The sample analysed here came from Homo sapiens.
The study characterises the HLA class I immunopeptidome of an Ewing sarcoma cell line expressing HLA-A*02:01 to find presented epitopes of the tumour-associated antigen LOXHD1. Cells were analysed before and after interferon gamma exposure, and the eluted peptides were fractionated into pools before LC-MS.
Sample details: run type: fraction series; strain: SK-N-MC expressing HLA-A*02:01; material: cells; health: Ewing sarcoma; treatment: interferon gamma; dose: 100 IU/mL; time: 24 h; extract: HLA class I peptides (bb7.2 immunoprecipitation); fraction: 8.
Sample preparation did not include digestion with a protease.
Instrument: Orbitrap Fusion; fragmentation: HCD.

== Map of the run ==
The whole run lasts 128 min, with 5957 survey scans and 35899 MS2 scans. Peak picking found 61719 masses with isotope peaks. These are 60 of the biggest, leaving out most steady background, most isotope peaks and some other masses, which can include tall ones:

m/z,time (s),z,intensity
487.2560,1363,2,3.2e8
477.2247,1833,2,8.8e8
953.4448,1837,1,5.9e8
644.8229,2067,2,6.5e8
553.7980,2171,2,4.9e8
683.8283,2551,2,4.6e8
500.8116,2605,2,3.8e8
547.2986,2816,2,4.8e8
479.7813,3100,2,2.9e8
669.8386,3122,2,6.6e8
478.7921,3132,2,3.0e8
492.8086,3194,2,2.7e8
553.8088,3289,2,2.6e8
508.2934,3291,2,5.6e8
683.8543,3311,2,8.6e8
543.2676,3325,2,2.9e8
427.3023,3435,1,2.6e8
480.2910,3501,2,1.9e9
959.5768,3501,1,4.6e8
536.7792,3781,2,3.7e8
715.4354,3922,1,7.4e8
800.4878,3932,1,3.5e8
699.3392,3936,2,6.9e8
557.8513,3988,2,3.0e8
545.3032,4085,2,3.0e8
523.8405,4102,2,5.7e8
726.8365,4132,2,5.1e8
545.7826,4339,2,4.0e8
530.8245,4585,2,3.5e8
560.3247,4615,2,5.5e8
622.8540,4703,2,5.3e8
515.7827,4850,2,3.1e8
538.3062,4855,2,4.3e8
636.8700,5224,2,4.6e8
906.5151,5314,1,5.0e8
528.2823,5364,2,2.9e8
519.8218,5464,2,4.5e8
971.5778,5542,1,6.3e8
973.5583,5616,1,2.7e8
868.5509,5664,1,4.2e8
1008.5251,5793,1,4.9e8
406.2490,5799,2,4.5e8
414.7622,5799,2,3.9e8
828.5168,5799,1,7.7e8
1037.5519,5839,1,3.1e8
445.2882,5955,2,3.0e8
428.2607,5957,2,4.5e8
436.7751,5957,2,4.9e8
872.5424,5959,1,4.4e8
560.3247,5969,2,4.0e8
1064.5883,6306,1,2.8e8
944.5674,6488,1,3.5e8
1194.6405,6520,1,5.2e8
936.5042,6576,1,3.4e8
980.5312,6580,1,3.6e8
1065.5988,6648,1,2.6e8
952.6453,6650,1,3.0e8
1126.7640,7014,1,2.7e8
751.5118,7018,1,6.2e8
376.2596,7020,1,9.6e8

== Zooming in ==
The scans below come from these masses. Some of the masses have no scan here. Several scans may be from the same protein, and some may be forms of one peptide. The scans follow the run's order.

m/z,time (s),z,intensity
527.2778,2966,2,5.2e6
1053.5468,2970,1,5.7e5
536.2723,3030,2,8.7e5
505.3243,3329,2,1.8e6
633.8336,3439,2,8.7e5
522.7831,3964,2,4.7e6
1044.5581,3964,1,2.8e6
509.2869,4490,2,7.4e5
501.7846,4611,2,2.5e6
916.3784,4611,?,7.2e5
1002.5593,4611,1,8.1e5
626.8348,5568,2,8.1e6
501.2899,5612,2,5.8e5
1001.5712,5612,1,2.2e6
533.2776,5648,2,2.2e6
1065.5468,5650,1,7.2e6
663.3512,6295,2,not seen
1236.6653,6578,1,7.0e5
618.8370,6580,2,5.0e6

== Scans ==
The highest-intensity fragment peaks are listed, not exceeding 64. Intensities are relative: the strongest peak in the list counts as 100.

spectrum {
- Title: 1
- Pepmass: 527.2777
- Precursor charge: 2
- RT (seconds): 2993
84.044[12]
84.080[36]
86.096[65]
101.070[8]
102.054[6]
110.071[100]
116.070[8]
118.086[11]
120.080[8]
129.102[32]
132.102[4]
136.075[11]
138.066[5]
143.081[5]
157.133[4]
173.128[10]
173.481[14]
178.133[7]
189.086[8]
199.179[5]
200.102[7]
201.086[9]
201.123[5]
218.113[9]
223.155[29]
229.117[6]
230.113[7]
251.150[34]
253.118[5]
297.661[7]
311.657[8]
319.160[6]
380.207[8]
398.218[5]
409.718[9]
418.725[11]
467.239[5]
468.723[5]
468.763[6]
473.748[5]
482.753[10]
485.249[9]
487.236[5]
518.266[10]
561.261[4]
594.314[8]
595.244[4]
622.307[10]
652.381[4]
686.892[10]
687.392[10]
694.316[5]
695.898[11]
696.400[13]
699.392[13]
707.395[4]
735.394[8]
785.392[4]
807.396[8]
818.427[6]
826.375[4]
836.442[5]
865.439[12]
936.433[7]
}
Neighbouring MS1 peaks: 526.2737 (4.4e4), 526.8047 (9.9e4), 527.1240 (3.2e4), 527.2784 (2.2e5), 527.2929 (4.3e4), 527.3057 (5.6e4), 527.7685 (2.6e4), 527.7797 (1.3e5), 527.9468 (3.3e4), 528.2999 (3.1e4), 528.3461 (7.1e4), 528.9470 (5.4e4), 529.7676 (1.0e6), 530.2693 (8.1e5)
Ions assigned: 84.044 Q-NH3 immonium, 86.096 L/I immonium, 101.070 Q immonium, 110.071 H immonium, 120.080 F immonium, 200.102 y2-H2O, 201.086 y2-NH3, 218.113 y2, 223.155 a2, 230.113 internal-TQ, 251.150 b2, 311.657 b5++, 319.160 y3, 380.207 b3-H2O, 398.218 b3, 409.718 b7-H2O++, 418.725 b7++, 467.239 b4-H2O, 473.748 b8-H2O++, 482.753 b8++, 485.249 b4, 518.266 prec-H2O++, 594.314 a5, 622.307 b5, 707.395 a6, 735.394 b6, 785.392 y7-H2O, 818.427 b7-H2O, 836.442 b7
Top candidate: HLFSHLTQA
How sure: 99%
Lower-ranked matches: none
Protein: Zinc finger protein ZFPM2 (ZFPM2, Q8WW38)

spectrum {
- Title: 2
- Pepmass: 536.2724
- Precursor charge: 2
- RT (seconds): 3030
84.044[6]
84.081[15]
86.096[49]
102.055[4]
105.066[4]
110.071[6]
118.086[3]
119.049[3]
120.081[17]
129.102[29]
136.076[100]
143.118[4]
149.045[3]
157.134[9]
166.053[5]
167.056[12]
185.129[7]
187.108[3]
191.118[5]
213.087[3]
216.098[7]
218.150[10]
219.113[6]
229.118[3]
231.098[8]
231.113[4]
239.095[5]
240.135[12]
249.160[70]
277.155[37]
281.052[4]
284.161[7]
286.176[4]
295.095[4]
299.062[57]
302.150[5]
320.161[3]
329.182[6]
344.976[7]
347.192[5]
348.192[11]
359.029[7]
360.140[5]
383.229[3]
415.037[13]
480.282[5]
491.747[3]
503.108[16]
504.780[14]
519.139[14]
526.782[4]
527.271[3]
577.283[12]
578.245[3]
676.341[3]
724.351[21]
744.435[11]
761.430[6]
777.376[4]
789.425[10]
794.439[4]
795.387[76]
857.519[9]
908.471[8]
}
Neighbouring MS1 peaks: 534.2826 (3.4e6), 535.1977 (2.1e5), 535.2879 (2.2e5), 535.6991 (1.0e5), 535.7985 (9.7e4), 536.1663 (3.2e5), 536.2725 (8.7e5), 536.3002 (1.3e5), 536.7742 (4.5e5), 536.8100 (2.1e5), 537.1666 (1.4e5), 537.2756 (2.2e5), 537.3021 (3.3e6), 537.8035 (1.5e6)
Ions assigned: 84.044 E-H2O immonium, 84.081 K-NH3 immonium, 86.096 L/I immonium, 102.055 E immonium, 120.081 F immonium, 136.076 Y immonium, 157.134 internal-LA-CO, 185.129 internal-LA, 191.118 internal-AF-CO, 213.087 internal-TE-H2O, 218.150 y2, 219.113 internal-AF, 231.098 internal-TE, 249.160 a2, 277.155 b2, 302.150 internal-AFT-H2O, 320.161 internal-AFT, 329.182 y3-H2O, 347.192 y3, 348.192 b3, 360.140 internal-TEE, 491.747 b8++, 527.271 prec-H2O++, 577.283 y5, 724.351 y6, 777.376 y7-H2O, 795.387 y7, 908.471 y8
Top candidate: YLAFTEEKA
How sure: 99%
Lower-ranked matches: none
Protein: AT-rich interactive domain-containing protein 1A (ARID1A, O14497)

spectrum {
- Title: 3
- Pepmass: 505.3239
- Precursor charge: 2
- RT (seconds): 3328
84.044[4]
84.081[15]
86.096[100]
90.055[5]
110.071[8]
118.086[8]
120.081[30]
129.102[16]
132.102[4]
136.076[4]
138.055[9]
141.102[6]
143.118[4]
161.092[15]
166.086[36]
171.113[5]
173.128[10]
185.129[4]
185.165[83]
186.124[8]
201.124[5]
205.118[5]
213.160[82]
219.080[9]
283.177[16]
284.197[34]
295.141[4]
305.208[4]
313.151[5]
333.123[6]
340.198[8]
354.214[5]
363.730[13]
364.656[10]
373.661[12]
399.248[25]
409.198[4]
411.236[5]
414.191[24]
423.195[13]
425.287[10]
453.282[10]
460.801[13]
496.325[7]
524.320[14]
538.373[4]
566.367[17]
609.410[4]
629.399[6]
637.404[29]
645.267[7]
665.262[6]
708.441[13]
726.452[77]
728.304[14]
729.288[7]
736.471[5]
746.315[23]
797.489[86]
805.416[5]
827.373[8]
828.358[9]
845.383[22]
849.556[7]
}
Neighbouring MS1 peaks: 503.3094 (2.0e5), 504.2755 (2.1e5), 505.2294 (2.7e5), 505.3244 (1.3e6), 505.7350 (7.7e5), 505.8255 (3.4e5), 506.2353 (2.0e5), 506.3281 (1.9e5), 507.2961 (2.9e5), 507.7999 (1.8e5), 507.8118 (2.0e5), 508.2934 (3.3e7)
Ions assigned: 84.081 K-NH3 immonium, 86.096 L/I immonium, 90.055 y1, 143.118 internal-VA-CO, 161.092 y2, 171.113 internal-VA, 185.129 internal-LA, 185.165 a2, 186.124 internal-GK, 213.160 b2, 283.177 internal-PGK, 284.197 b3, 340.198 internal-PGKG, 354.214 internal-APGK, 363.730 y8++, 399.248 y9++, 425.287 b9++, 453.282 internal-PGKGI, 460.801 b10++, 538.373 a6, 566.367 b6, 629.399 y7, 726.452 y8, 736.471 b8, 797.489 y9, 849.556 b9
Top candidate: IVAPGKGILAA
How sure: 99%
Lower-ranked matches: none
Protein: Fructose-bisphosphate aldolase A (ALDOA, P04075) (or a close relative)
Probably mixed in: AM[+15.9949]NPTNTVF/2 at m/z 505.73, with 166.086 y1, 219.080 b2, 333.123 b3, 645.267 b6, 746.315 b7, 845.383 b8

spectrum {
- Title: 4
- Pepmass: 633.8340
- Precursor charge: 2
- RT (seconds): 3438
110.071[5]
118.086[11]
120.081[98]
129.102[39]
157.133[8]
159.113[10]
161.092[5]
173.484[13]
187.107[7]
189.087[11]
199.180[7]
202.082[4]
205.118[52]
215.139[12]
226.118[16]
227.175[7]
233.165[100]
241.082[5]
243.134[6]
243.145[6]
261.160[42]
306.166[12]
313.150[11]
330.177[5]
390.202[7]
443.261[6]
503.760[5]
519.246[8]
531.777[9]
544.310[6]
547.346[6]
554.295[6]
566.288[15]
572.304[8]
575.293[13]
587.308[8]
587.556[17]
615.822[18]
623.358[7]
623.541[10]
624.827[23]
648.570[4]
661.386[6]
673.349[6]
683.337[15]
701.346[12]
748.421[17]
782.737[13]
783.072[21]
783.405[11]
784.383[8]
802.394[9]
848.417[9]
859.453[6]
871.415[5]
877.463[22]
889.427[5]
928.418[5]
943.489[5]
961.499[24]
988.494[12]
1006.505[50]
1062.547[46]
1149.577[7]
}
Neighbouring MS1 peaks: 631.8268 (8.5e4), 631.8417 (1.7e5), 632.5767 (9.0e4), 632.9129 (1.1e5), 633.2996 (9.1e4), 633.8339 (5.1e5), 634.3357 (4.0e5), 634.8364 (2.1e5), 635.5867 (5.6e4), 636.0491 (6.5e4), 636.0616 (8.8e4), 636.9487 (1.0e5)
Ions assigned: 118.086 y1, 120.081 F immonium, 161.092 internal-TS-CO, 187.107 y2-H2O, 189.087 internal-TS, 202.082 internal-SN, 205.118 y2, 215.139 internal-LT, 233.165 a2, 243.134 internal-LE, 243.145 internal-NK, 261.160 b2, 306.166 y3, 330.177 internal-SNK, 390.202 b3, 443.261 internal-SNKL, 503.760 y9++, 519.246 b4, 531.777 b9++, 547.346 y5, 566.288 b10-H2O++, 575.293 b10++, 624.827 prec-H2O++, 661.386 y6, 748.421 y7, 848.417 b7, 859.453 y8-H2O, 877.463 y8, 943.489 b8-H2O, 961.499 b8, 988.494 y9-H2O, 1006.505 y9, 1062.547 b9, 1149.577 b10
Top candidate: FLEESNKLTSV
How sure: 99%
Lower-ranked matches: none
Protein: Girdin (CCDC88A, Q3V6T2)

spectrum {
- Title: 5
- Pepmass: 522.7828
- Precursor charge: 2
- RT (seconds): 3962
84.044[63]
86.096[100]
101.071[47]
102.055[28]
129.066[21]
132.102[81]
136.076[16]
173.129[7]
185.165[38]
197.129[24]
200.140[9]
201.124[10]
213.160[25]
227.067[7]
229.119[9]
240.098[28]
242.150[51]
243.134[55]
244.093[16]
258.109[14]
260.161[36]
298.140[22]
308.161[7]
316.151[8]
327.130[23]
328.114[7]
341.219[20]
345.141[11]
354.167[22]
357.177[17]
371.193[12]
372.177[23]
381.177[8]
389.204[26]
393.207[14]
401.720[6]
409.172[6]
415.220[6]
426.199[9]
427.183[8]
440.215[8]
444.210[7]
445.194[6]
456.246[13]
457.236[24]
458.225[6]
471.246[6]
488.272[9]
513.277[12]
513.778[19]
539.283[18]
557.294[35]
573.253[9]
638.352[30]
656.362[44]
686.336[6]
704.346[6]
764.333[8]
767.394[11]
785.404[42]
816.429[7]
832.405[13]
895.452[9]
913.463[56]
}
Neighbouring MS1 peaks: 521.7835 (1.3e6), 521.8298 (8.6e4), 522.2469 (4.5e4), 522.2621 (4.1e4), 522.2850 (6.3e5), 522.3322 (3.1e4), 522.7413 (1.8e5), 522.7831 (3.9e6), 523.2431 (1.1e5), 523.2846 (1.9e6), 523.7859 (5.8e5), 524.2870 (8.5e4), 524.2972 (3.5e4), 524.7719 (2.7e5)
Ions assigned: 84.044 E-H2O immonium, 86.096 L/I immonium, 101.071 Q immonium, 102.055 E immonium, 132.102 y1, 173.129 internal-TV-CO, 185.165 a2, 201.124 internal-TV, 213.160 b2, 229.119 internal-VE, 240.098 internal-EQ-H2O, 242.150 y2-H2O, 243.134 y2-NH3, 244.093 internal-QD, 258.109 internal-EQ, 260.161 y2, 298.140 internal-DTV-H2O, 316.151 internal-DTV, 327.130 internal-QDT-H2O, 341.219 b3, 345.141 internal-QDT, 357.177 internal-LQD, 371.193 y3-H2O, 372.177 y3-NH3, 389.204 y3, 444.210 internal-QDTV, 445.194 internal-DTVE, 456.246 b4, 458.225 internal-LQDT, 471.246 y4-NH3, 488.272 y4, 513.778 prec-H2O++, 539.283 b5-H2O, 557.294 b5, 638.352 b6-H2O, 656.362 b6, 686.336 y6-H2O, 704.346 y6, 767.394 b7-H2O, 785.404 b7, 832.405 y7, 895.452 b8-H2O, 913.463 b8
Top candidate: VLQDTVEQL
How sure: 99%
Lower-ranked matches: none
Protein: Methionine--tRNA ligase, cytoplasmic (MARS1, P56192)

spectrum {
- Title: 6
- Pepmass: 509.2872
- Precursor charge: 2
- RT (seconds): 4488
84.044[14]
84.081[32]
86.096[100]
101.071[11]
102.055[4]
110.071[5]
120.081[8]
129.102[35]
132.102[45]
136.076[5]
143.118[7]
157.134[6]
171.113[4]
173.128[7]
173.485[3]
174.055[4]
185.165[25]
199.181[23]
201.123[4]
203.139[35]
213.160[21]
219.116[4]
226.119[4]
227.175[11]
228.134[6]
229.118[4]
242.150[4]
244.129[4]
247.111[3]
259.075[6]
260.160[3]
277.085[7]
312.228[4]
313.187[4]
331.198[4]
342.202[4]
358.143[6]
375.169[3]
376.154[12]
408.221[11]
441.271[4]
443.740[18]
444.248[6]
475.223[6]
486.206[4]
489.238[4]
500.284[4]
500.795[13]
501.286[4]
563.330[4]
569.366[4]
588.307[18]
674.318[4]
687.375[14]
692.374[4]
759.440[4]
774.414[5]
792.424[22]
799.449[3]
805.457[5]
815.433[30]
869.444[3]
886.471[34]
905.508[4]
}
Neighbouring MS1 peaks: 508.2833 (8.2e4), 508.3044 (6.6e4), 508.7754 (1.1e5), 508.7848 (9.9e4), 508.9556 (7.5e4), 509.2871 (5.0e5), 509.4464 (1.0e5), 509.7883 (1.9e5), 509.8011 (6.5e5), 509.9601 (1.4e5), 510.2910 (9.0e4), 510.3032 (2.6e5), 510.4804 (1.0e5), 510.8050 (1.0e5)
Ions assigned: 84.044 E-H2O immonium, 86.096 L/I immonium, 101.071 Q immonium, 102.055 E immonium, 132.102 y1, 185.165 a2, 201.123 internal-VE-CO, 203.139 y2, 213.160 b2, 219.116 internal-M[+15.9949]V-CO, 228.134 internal-VQ, 229.118 internal-VE, 247.111 internal-M[+15.9949]V, 259.075 internal-EM[+15.9949]-H2O, 277.085 internal-EM[+15.9949], 312.228 b3, 313.187 y3-H2O, 331.198 y3, 342.202 internal-LVE, 358.143 internal-VEM[+15.9949]-H2O, 375.169 internal-M[+15.9949]VQ, 376.154 internal-VEM[+15.9949], 441.271 b4, 475.223 internal-VEM[+15.9949]V, 489.238 internal-LVEM[+15.9949], 500.284 prec-H2O++, 588.307 b5, 687.375 b6, 815.433 b7, 869.444 b8-NH3, 886.471 b8
Top candidate: VLVEM[+15.9949]VQAL
How sure: 99%
Lower-ranked matches: none
Protein: Serine palmitoyltransferase 1 (SPTLC1, O15269)

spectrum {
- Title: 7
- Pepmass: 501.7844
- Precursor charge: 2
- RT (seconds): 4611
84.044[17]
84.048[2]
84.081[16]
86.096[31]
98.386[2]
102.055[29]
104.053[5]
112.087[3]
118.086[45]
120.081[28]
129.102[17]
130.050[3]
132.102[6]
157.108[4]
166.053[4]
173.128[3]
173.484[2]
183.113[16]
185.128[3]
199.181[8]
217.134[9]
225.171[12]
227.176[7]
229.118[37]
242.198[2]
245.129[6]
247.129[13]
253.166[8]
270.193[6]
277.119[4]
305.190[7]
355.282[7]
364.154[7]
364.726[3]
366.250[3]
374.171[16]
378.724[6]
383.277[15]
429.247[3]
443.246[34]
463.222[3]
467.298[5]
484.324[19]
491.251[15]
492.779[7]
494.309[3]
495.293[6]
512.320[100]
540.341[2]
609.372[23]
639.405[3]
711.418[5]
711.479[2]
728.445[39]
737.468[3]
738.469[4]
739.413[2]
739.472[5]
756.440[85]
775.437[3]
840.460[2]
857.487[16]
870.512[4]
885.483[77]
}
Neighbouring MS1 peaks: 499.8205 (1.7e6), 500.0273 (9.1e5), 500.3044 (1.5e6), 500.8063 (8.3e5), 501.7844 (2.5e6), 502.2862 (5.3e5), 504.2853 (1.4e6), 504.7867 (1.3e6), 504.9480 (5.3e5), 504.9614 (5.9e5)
Ions assigned: 84.044 E-H2O immonium, 86.096 L/I immonium, 102.055 E immonium, 112.087 R-NH3 immonium, 118.086 y1, 120.081 F immonium, 217.134 internal-PF-CO, 229.118 y2-H2O, 242.198 a2, 245.129 internal-PF, 247.129 y2, 253.166 b2-NH3, 270.193 b2, 277.119 internal-FE, 305.190 b5++, 355.282 a3, 366.250 b3-NH3, 374.171 internal-EPF, 378.724 b6++, 383.277 b3, 443.246 b7++, 484.324 a4, 491.251 y4, 492.779 prec-H2O++, 494.309 b4-H2O, 495.293 b4-NH3, 512.320 b4, 609.372 b5, 728.445 a6, 739.413 b6-NH3, 756.440 b6, 857.487 a7, 885.483 b7
Top candidate: RLLEPFEV
How sure: 95%
Lower-ranked matches: none
Protein: Protein THEM6 (THEM6, Q8WUY1)
Probably mixed in: ILLAEVPTM[+15.9949]/2 at m/z 501.78, with 166.053 y1, 227.176 b2, 364.154 y3, 463.222 y4, 540.341 b5, 639.405 b6

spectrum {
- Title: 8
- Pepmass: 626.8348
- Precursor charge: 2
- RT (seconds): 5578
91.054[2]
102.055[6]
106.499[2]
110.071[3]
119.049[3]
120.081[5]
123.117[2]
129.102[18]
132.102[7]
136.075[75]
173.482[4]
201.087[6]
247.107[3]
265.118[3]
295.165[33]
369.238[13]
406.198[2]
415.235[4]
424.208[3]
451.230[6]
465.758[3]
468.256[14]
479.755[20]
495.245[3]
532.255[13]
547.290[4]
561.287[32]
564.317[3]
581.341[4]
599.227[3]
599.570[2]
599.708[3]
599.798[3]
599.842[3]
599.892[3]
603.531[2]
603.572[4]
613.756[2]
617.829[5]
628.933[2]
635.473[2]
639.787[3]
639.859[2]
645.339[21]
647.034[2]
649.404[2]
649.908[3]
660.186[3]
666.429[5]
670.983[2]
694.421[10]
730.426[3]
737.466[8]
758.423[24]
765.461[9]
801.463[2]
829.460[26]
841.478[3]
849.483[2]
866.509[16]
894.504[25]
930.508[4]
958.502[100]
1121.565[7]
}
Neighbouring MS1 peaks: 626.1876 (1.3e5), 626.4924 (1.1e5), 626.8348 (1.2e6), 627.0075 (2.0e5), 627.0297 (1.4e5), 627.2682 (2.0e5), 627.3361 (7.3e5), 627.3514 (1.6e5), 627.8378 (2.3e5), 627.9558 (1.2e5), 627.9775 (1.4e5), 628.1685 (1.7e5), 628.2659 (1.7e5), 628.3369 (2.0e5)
Ions assigned: 102.055 E immonium, 132.102 y1, 136.075 Y immonium, 201.087 internal-AE, 295.165 y2, 406.198 y3-H2O, 415.235 b7++, 424.208 y3, 468.256 b4-CH4SO, 479.755 b8++, 495.245 y4, 532.255 b4, 561.287 b9++, 581.341 b5-CH4SO, 617.829 prec-H2O++, 645.339 b5, 694.421 b6-CH4SO, 730.426 a6, 758.423 b6, 765.461 b7-CH4SO, 801.463 a7, 829.460 b7, 894.504 b8-CH4SO, 930.508 a8, 958.502 b8, 1121.565 b9
Top candidate: RM[+15.9949]LDILAEYL
How sure: 99%
Lower-ranked matches: none
Protein: Chromodomain-helicase-DNA-binding protein 1 (CHD1, O14646) (or a close relative)

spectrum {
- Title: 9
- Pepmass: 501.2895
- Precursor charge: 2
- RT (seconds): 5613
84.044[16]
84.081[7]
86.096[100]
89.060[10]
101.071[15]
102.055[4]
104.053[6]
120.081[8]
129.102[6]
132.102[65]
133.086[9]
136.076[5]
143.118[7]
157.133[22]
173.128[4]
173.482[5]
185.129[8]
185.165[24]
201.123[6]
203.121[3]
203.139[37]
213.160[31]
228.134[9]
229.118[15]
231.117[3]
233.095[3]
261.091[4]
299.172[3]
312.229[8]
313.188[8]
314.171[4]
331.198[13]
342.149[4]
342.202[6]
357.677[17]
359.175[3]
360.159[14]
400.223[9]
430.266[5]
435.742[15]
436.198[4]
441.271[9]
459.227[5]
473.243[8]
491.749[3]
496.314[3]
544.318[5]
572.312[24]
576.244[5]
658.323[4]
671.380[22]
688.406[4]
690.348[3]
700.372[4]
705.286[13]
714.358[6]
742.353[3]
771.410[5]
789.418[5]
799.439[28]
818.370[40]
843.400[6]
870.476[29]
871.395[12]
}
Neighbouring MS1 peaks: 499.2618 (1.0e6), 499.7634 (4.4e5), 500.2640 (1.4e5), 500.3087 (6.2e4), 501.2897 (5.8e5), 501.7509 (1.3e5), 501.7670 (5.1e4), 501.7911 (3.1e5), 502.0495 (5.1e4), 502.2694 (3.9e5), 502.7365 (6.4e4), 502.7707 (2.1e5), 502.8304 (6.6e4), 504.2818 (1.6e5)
Compared with scan 6, the neutral mass is about 16.00 Da lighter. Shared peaks include scan 6's b2, b3, b4, y1, y2 and y3. Moved by the same mass: that scan's b5 to 572.312, b6 to 671.380, b7 to 799.439, b8 to 870.476.
Ions assigned: 84.044 E-H2O immonium, 86.096 L/I immonium, 101.071 Q immonium, 102.055 E immonium, 104.053 M immonium, 132.102 y1, 185.129 y2-H2O, 185.165 a2, 201.123 internal-VE-CO, 203.121 internal-MV-CO, 203.139 y2, 213.160 b2, 228.134 internal-VQ, 229.118 internal-VE, 231.117 internal-MV, 233.095 internal-EM-CO, 261.091 internal-EM, 299.172 internal-VQA, 312.229 b3, 313.188 y3-H2O, 314.171 y3-NH3, 331.198 y3, 342.149 internal-VEM-H2O, 342.202 internal-LVE, 359.175 internal-MVQ, 360.159 internal-VEM, 430.266 y4, 441.271 b4, 459.227 internal-VEMV, 473.243 internal-LVEM, 544.318 a5, 572.312 b5, 671.380 b6, 690.348 y6, 771.410 y7-H2O, 789.418 y7, 799.439 b7, 870.476 b8
Top candidate: VLVEMVQAL
How sure: 99%
Lower-ranked matches: none
Protein: Serine palmitoyltransferase 1 (SPTLC1, O15269)

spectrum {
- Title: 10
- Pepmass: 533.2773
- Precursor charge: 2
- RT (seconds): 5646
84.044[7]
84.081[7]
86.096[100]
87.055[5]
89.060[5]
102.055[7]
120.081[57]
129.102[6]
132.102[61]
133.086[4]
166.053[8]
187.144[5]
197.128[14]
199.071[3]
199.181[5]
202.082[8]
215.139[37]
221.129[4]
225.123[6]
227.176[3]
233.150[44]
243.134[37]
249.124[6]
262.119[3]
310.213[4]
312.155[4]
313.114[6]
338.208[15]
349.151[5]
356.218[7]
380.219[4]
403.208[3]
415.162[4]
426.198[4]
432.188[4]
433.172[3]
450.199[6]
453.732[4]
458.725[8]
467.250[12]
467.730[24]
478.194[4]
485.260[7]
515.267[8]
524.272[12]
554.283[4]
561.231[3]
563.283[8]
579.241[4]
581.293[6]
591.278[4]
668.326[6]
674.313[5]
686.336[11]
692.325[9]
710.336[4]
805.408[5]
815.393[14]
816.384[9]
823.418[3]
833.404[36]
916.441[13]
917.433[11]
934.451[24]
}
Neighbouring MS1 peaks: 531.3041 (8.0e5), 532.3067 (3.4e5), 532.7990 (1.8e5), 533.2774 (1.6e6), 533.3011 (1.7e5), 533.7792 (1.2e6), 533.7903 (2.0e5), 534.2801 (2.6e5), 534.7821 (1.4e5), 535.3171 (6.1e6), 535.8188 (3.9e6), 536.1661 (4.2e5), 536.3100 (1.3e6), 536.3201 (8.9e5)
Ions assigned: 84.044 E-H2O immonium, 86.096 L/I immonium, 87.055 N immonium, 102.055 a1, 120.081 F immonium, 132.102 y1, 199.181 internal-LL-CO, 202.082 internal-SN, 215.139 a2, 221.129 internal-FT-CO, 225.123 b2-H2O, 227.176 internal-LL, 233.150 y2, 243.134 b2, 249.124 internal-FT, 262.119 internal-NF, 338.208 b3-H2O, 349.151 internal-SNF, 356.218 b3, 380.219 y3, 450.199 internal-SNFT, 467.250 b4-H2O, 478.194 internal-ESNF, 485.260 b4, 524.272 prec-H2O++, 554.283 b5-H2O, 563.283 y5-H2O, 581.293 y5, 668.326 b6-H2O, 686.336 b6, 692.325 y6-H2O, 710.336 y6, 805.408 y7-H2O, 815.393 b7-H2O, 816.384 b7-NH3, 823.418 y7, 833.404 b7, 916.441 b8-H2O, 917.433 b8-NH3, 934.451 b8
Top candidate: ELLESNFTL
How sure: 99%
Lower-ranked matches: none
Protein: PAT complex subunit CCDC47 (CCDC47, Q96A33)

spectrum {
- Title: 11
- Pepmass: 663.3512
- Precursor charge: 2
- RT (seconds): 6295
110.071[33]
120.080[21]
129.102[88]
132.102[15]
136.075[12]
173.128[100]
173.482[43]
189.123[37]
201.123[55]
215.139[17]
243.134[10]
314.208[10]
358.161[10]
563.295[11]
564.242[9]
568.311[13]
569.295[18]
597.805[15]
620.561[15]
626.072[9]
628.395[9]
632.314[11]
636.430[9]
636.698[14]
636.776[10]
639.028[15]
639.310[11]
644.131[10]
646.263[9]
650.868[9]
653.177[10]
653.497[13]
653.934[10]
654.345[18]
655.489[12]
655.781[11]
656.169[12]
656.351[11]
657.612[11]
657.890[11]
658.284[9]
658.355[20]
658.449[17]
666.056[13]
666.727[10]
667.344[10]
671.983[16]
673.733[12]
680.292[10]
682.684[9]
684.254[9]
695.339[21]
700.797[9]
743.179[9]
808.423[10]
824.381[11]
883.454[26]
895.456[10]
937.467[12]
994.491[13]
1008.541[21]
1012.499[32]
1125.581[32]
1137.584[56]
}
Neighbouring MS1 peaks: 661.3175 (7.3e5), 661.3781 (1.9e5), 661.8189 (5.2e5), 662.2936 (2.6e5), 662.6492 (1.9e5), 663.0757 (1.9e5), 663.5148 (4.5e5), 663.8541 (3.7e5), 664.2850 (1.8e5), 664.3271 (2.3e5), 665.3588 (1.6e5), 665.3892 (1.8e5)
Ions assigned: 110.071 H immonium, 132.102 y1, 173.128 a2, 189.123 y2, 201.123 b2, 215.139 internal-LE-CO, 243.134 internal-LE, 314.208 b3, 358.161 internal-LED, 563.295 y10++, 568.311 y5, 569.295 b10++, 597.805 b11++, 654.345 prec-H2O++, 883.454 y8, 895.456 b8, 994.491 y9-H2O, 1008.541 b9, 1012.499 y9, 1125.581 y10, 1137.584 b10
Top candidate: SLLEDLSHIEGL
How sure: 99%
Lower-ranked matches: none
Protein: SERTA domain-containing protein 1 (SERTAD1, Q9UHV2)

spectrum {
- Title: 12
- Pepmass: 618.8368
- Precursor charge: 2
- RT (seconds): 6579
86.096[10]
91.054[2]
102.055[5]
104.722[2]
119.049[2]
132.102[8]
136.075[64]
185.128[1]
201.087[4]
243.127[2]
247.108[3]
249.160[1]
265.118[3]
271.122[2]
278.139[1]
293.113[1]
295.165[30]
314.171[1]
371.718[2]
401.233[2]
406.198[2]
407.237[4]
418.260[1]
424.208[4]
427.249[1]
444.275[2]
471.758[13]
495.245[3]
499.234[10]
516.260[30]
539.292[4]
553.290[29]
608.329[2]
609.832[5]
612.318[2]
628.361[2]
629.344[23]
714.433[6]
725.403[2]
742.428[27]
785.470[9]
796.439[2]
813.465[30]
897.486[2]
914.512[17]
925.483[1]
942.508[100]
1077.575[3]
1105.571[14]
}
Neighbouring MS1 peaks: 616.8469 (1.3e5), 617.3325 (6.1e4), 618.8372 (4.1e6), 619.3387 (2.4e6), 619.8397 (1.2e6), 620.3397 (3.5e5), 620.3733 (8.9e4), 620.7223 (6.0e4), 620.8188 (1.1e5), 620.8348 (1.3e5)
Compared with scan 8, the neutral mass is about 16.00 Da lighter. The peaks in common include that scan's y1, y2, y3 and y4. Shifted by that mass, divided by the ion's charge: that scan's b4 to 516.260, b5 to 629.344, b6 to 742.428, b7 to 813.465, b7++ to 407.237.
Ions assigned: 86.096 L/I immonium, 102.055 E immonium, 132.102 y1, 136.075 Y immonium, 185.128 internal-LA, 201.087 internal-AE, 265.118 internal-EY-CO, 271.122 b2-NH3, 293.113 internal-EY, 295.165 y2, 314.171 internal-LAE, 371.718 b6++, 401.233 b3, 406.198 y3-H2O, 407.237 b7++, 424.208 y3, 471.758 b8++, 495.245 y4, 499.234 b4-NH3, 516.260 b4, 553.290 b9++, 608.329 y5, 609.832 prec-H2O++, 612.318 b5-NH3, 629.344 b5, 714.433 a6, 725.403 b6-NH3, 742.428 b6, 785.470 a7, 796.439 b7-NH3, 813.465 b7, 914.512 a8, 925.483 b8-NH3, 942.508 b8, 1077.575 a9, 1105.571 b9
Top candidate: RMLDILAEYL
How sure: 99%
Lower-ranked matches: none
Protein: Chromodomain-helicase-DNA-binding protein 1 (CHD1, O14646) (or a close relative)

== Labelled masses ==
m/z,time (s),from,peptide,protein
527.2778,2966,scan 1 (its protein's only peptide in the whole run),HLFSHLTQA,ZFPM2 (rests on one peptide)
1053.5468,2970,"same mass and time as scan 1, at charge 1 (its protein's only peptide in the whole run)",HLFSHLTQA,ZFPM2 (rests on one peptide)
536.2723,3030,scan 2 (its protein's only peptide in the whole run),YLAFTEEKA,ARID1A (rests on one peptide)
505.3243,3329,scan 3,IVAPGKGILAA,ALDOA (or a close relative)
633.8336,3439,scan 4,FLEESNKLTSV,CCDC88A
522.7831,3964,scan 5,VLQDTVEQL,MARS1
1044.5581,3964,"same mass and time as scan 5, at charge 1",VLQDTVEQL,MARS1
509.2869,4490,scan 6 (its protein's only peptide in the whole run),VLVEM[+15.9949]VQAL,SPTLC1 (rests on one peptide)
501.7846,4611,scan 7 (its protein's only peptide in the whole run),RLLEPFEV,THEM6 (rests on one peptide)
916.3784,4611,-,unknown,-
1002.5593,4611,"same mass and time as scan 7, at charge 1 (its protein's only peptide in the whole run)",RLLEPFEV,THEM6 (rests on one peptide)
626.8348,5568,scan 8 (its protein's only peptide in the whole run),RM[+15.9949]LDILAEYL,CHD1 (or a close relative) (rests on one peptide)
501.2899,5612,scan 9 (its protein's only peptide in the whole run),VLVEMVQAL,SPTLC1 (rests on one peptide)
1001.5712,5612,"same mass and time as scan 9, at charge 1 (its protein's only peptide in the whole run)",VLVEMVQAL,SPTLC1 (rests on one peptide)
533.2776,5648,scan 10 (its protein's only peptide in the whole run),ELLESNFTL,CCDC47 (rests on one peptide)
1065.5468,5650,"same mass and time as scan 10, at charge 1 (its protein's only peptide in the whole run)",ELLESNFTL,CCDC47 (rests on one peptide)
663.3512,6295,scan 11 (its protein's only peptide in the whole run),SLLEDLSHIEGL,SERTAD1 (rests on one peptide)
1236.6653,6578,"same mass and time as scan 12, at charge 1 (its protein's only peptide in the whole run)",RMLDILAEYL,CHD1 (or a close relative) (rests on one peptide)
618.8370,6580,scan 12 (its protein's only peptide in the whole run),RMLDILAEYL,CHD1 (or a close relative) (rests on one peptide)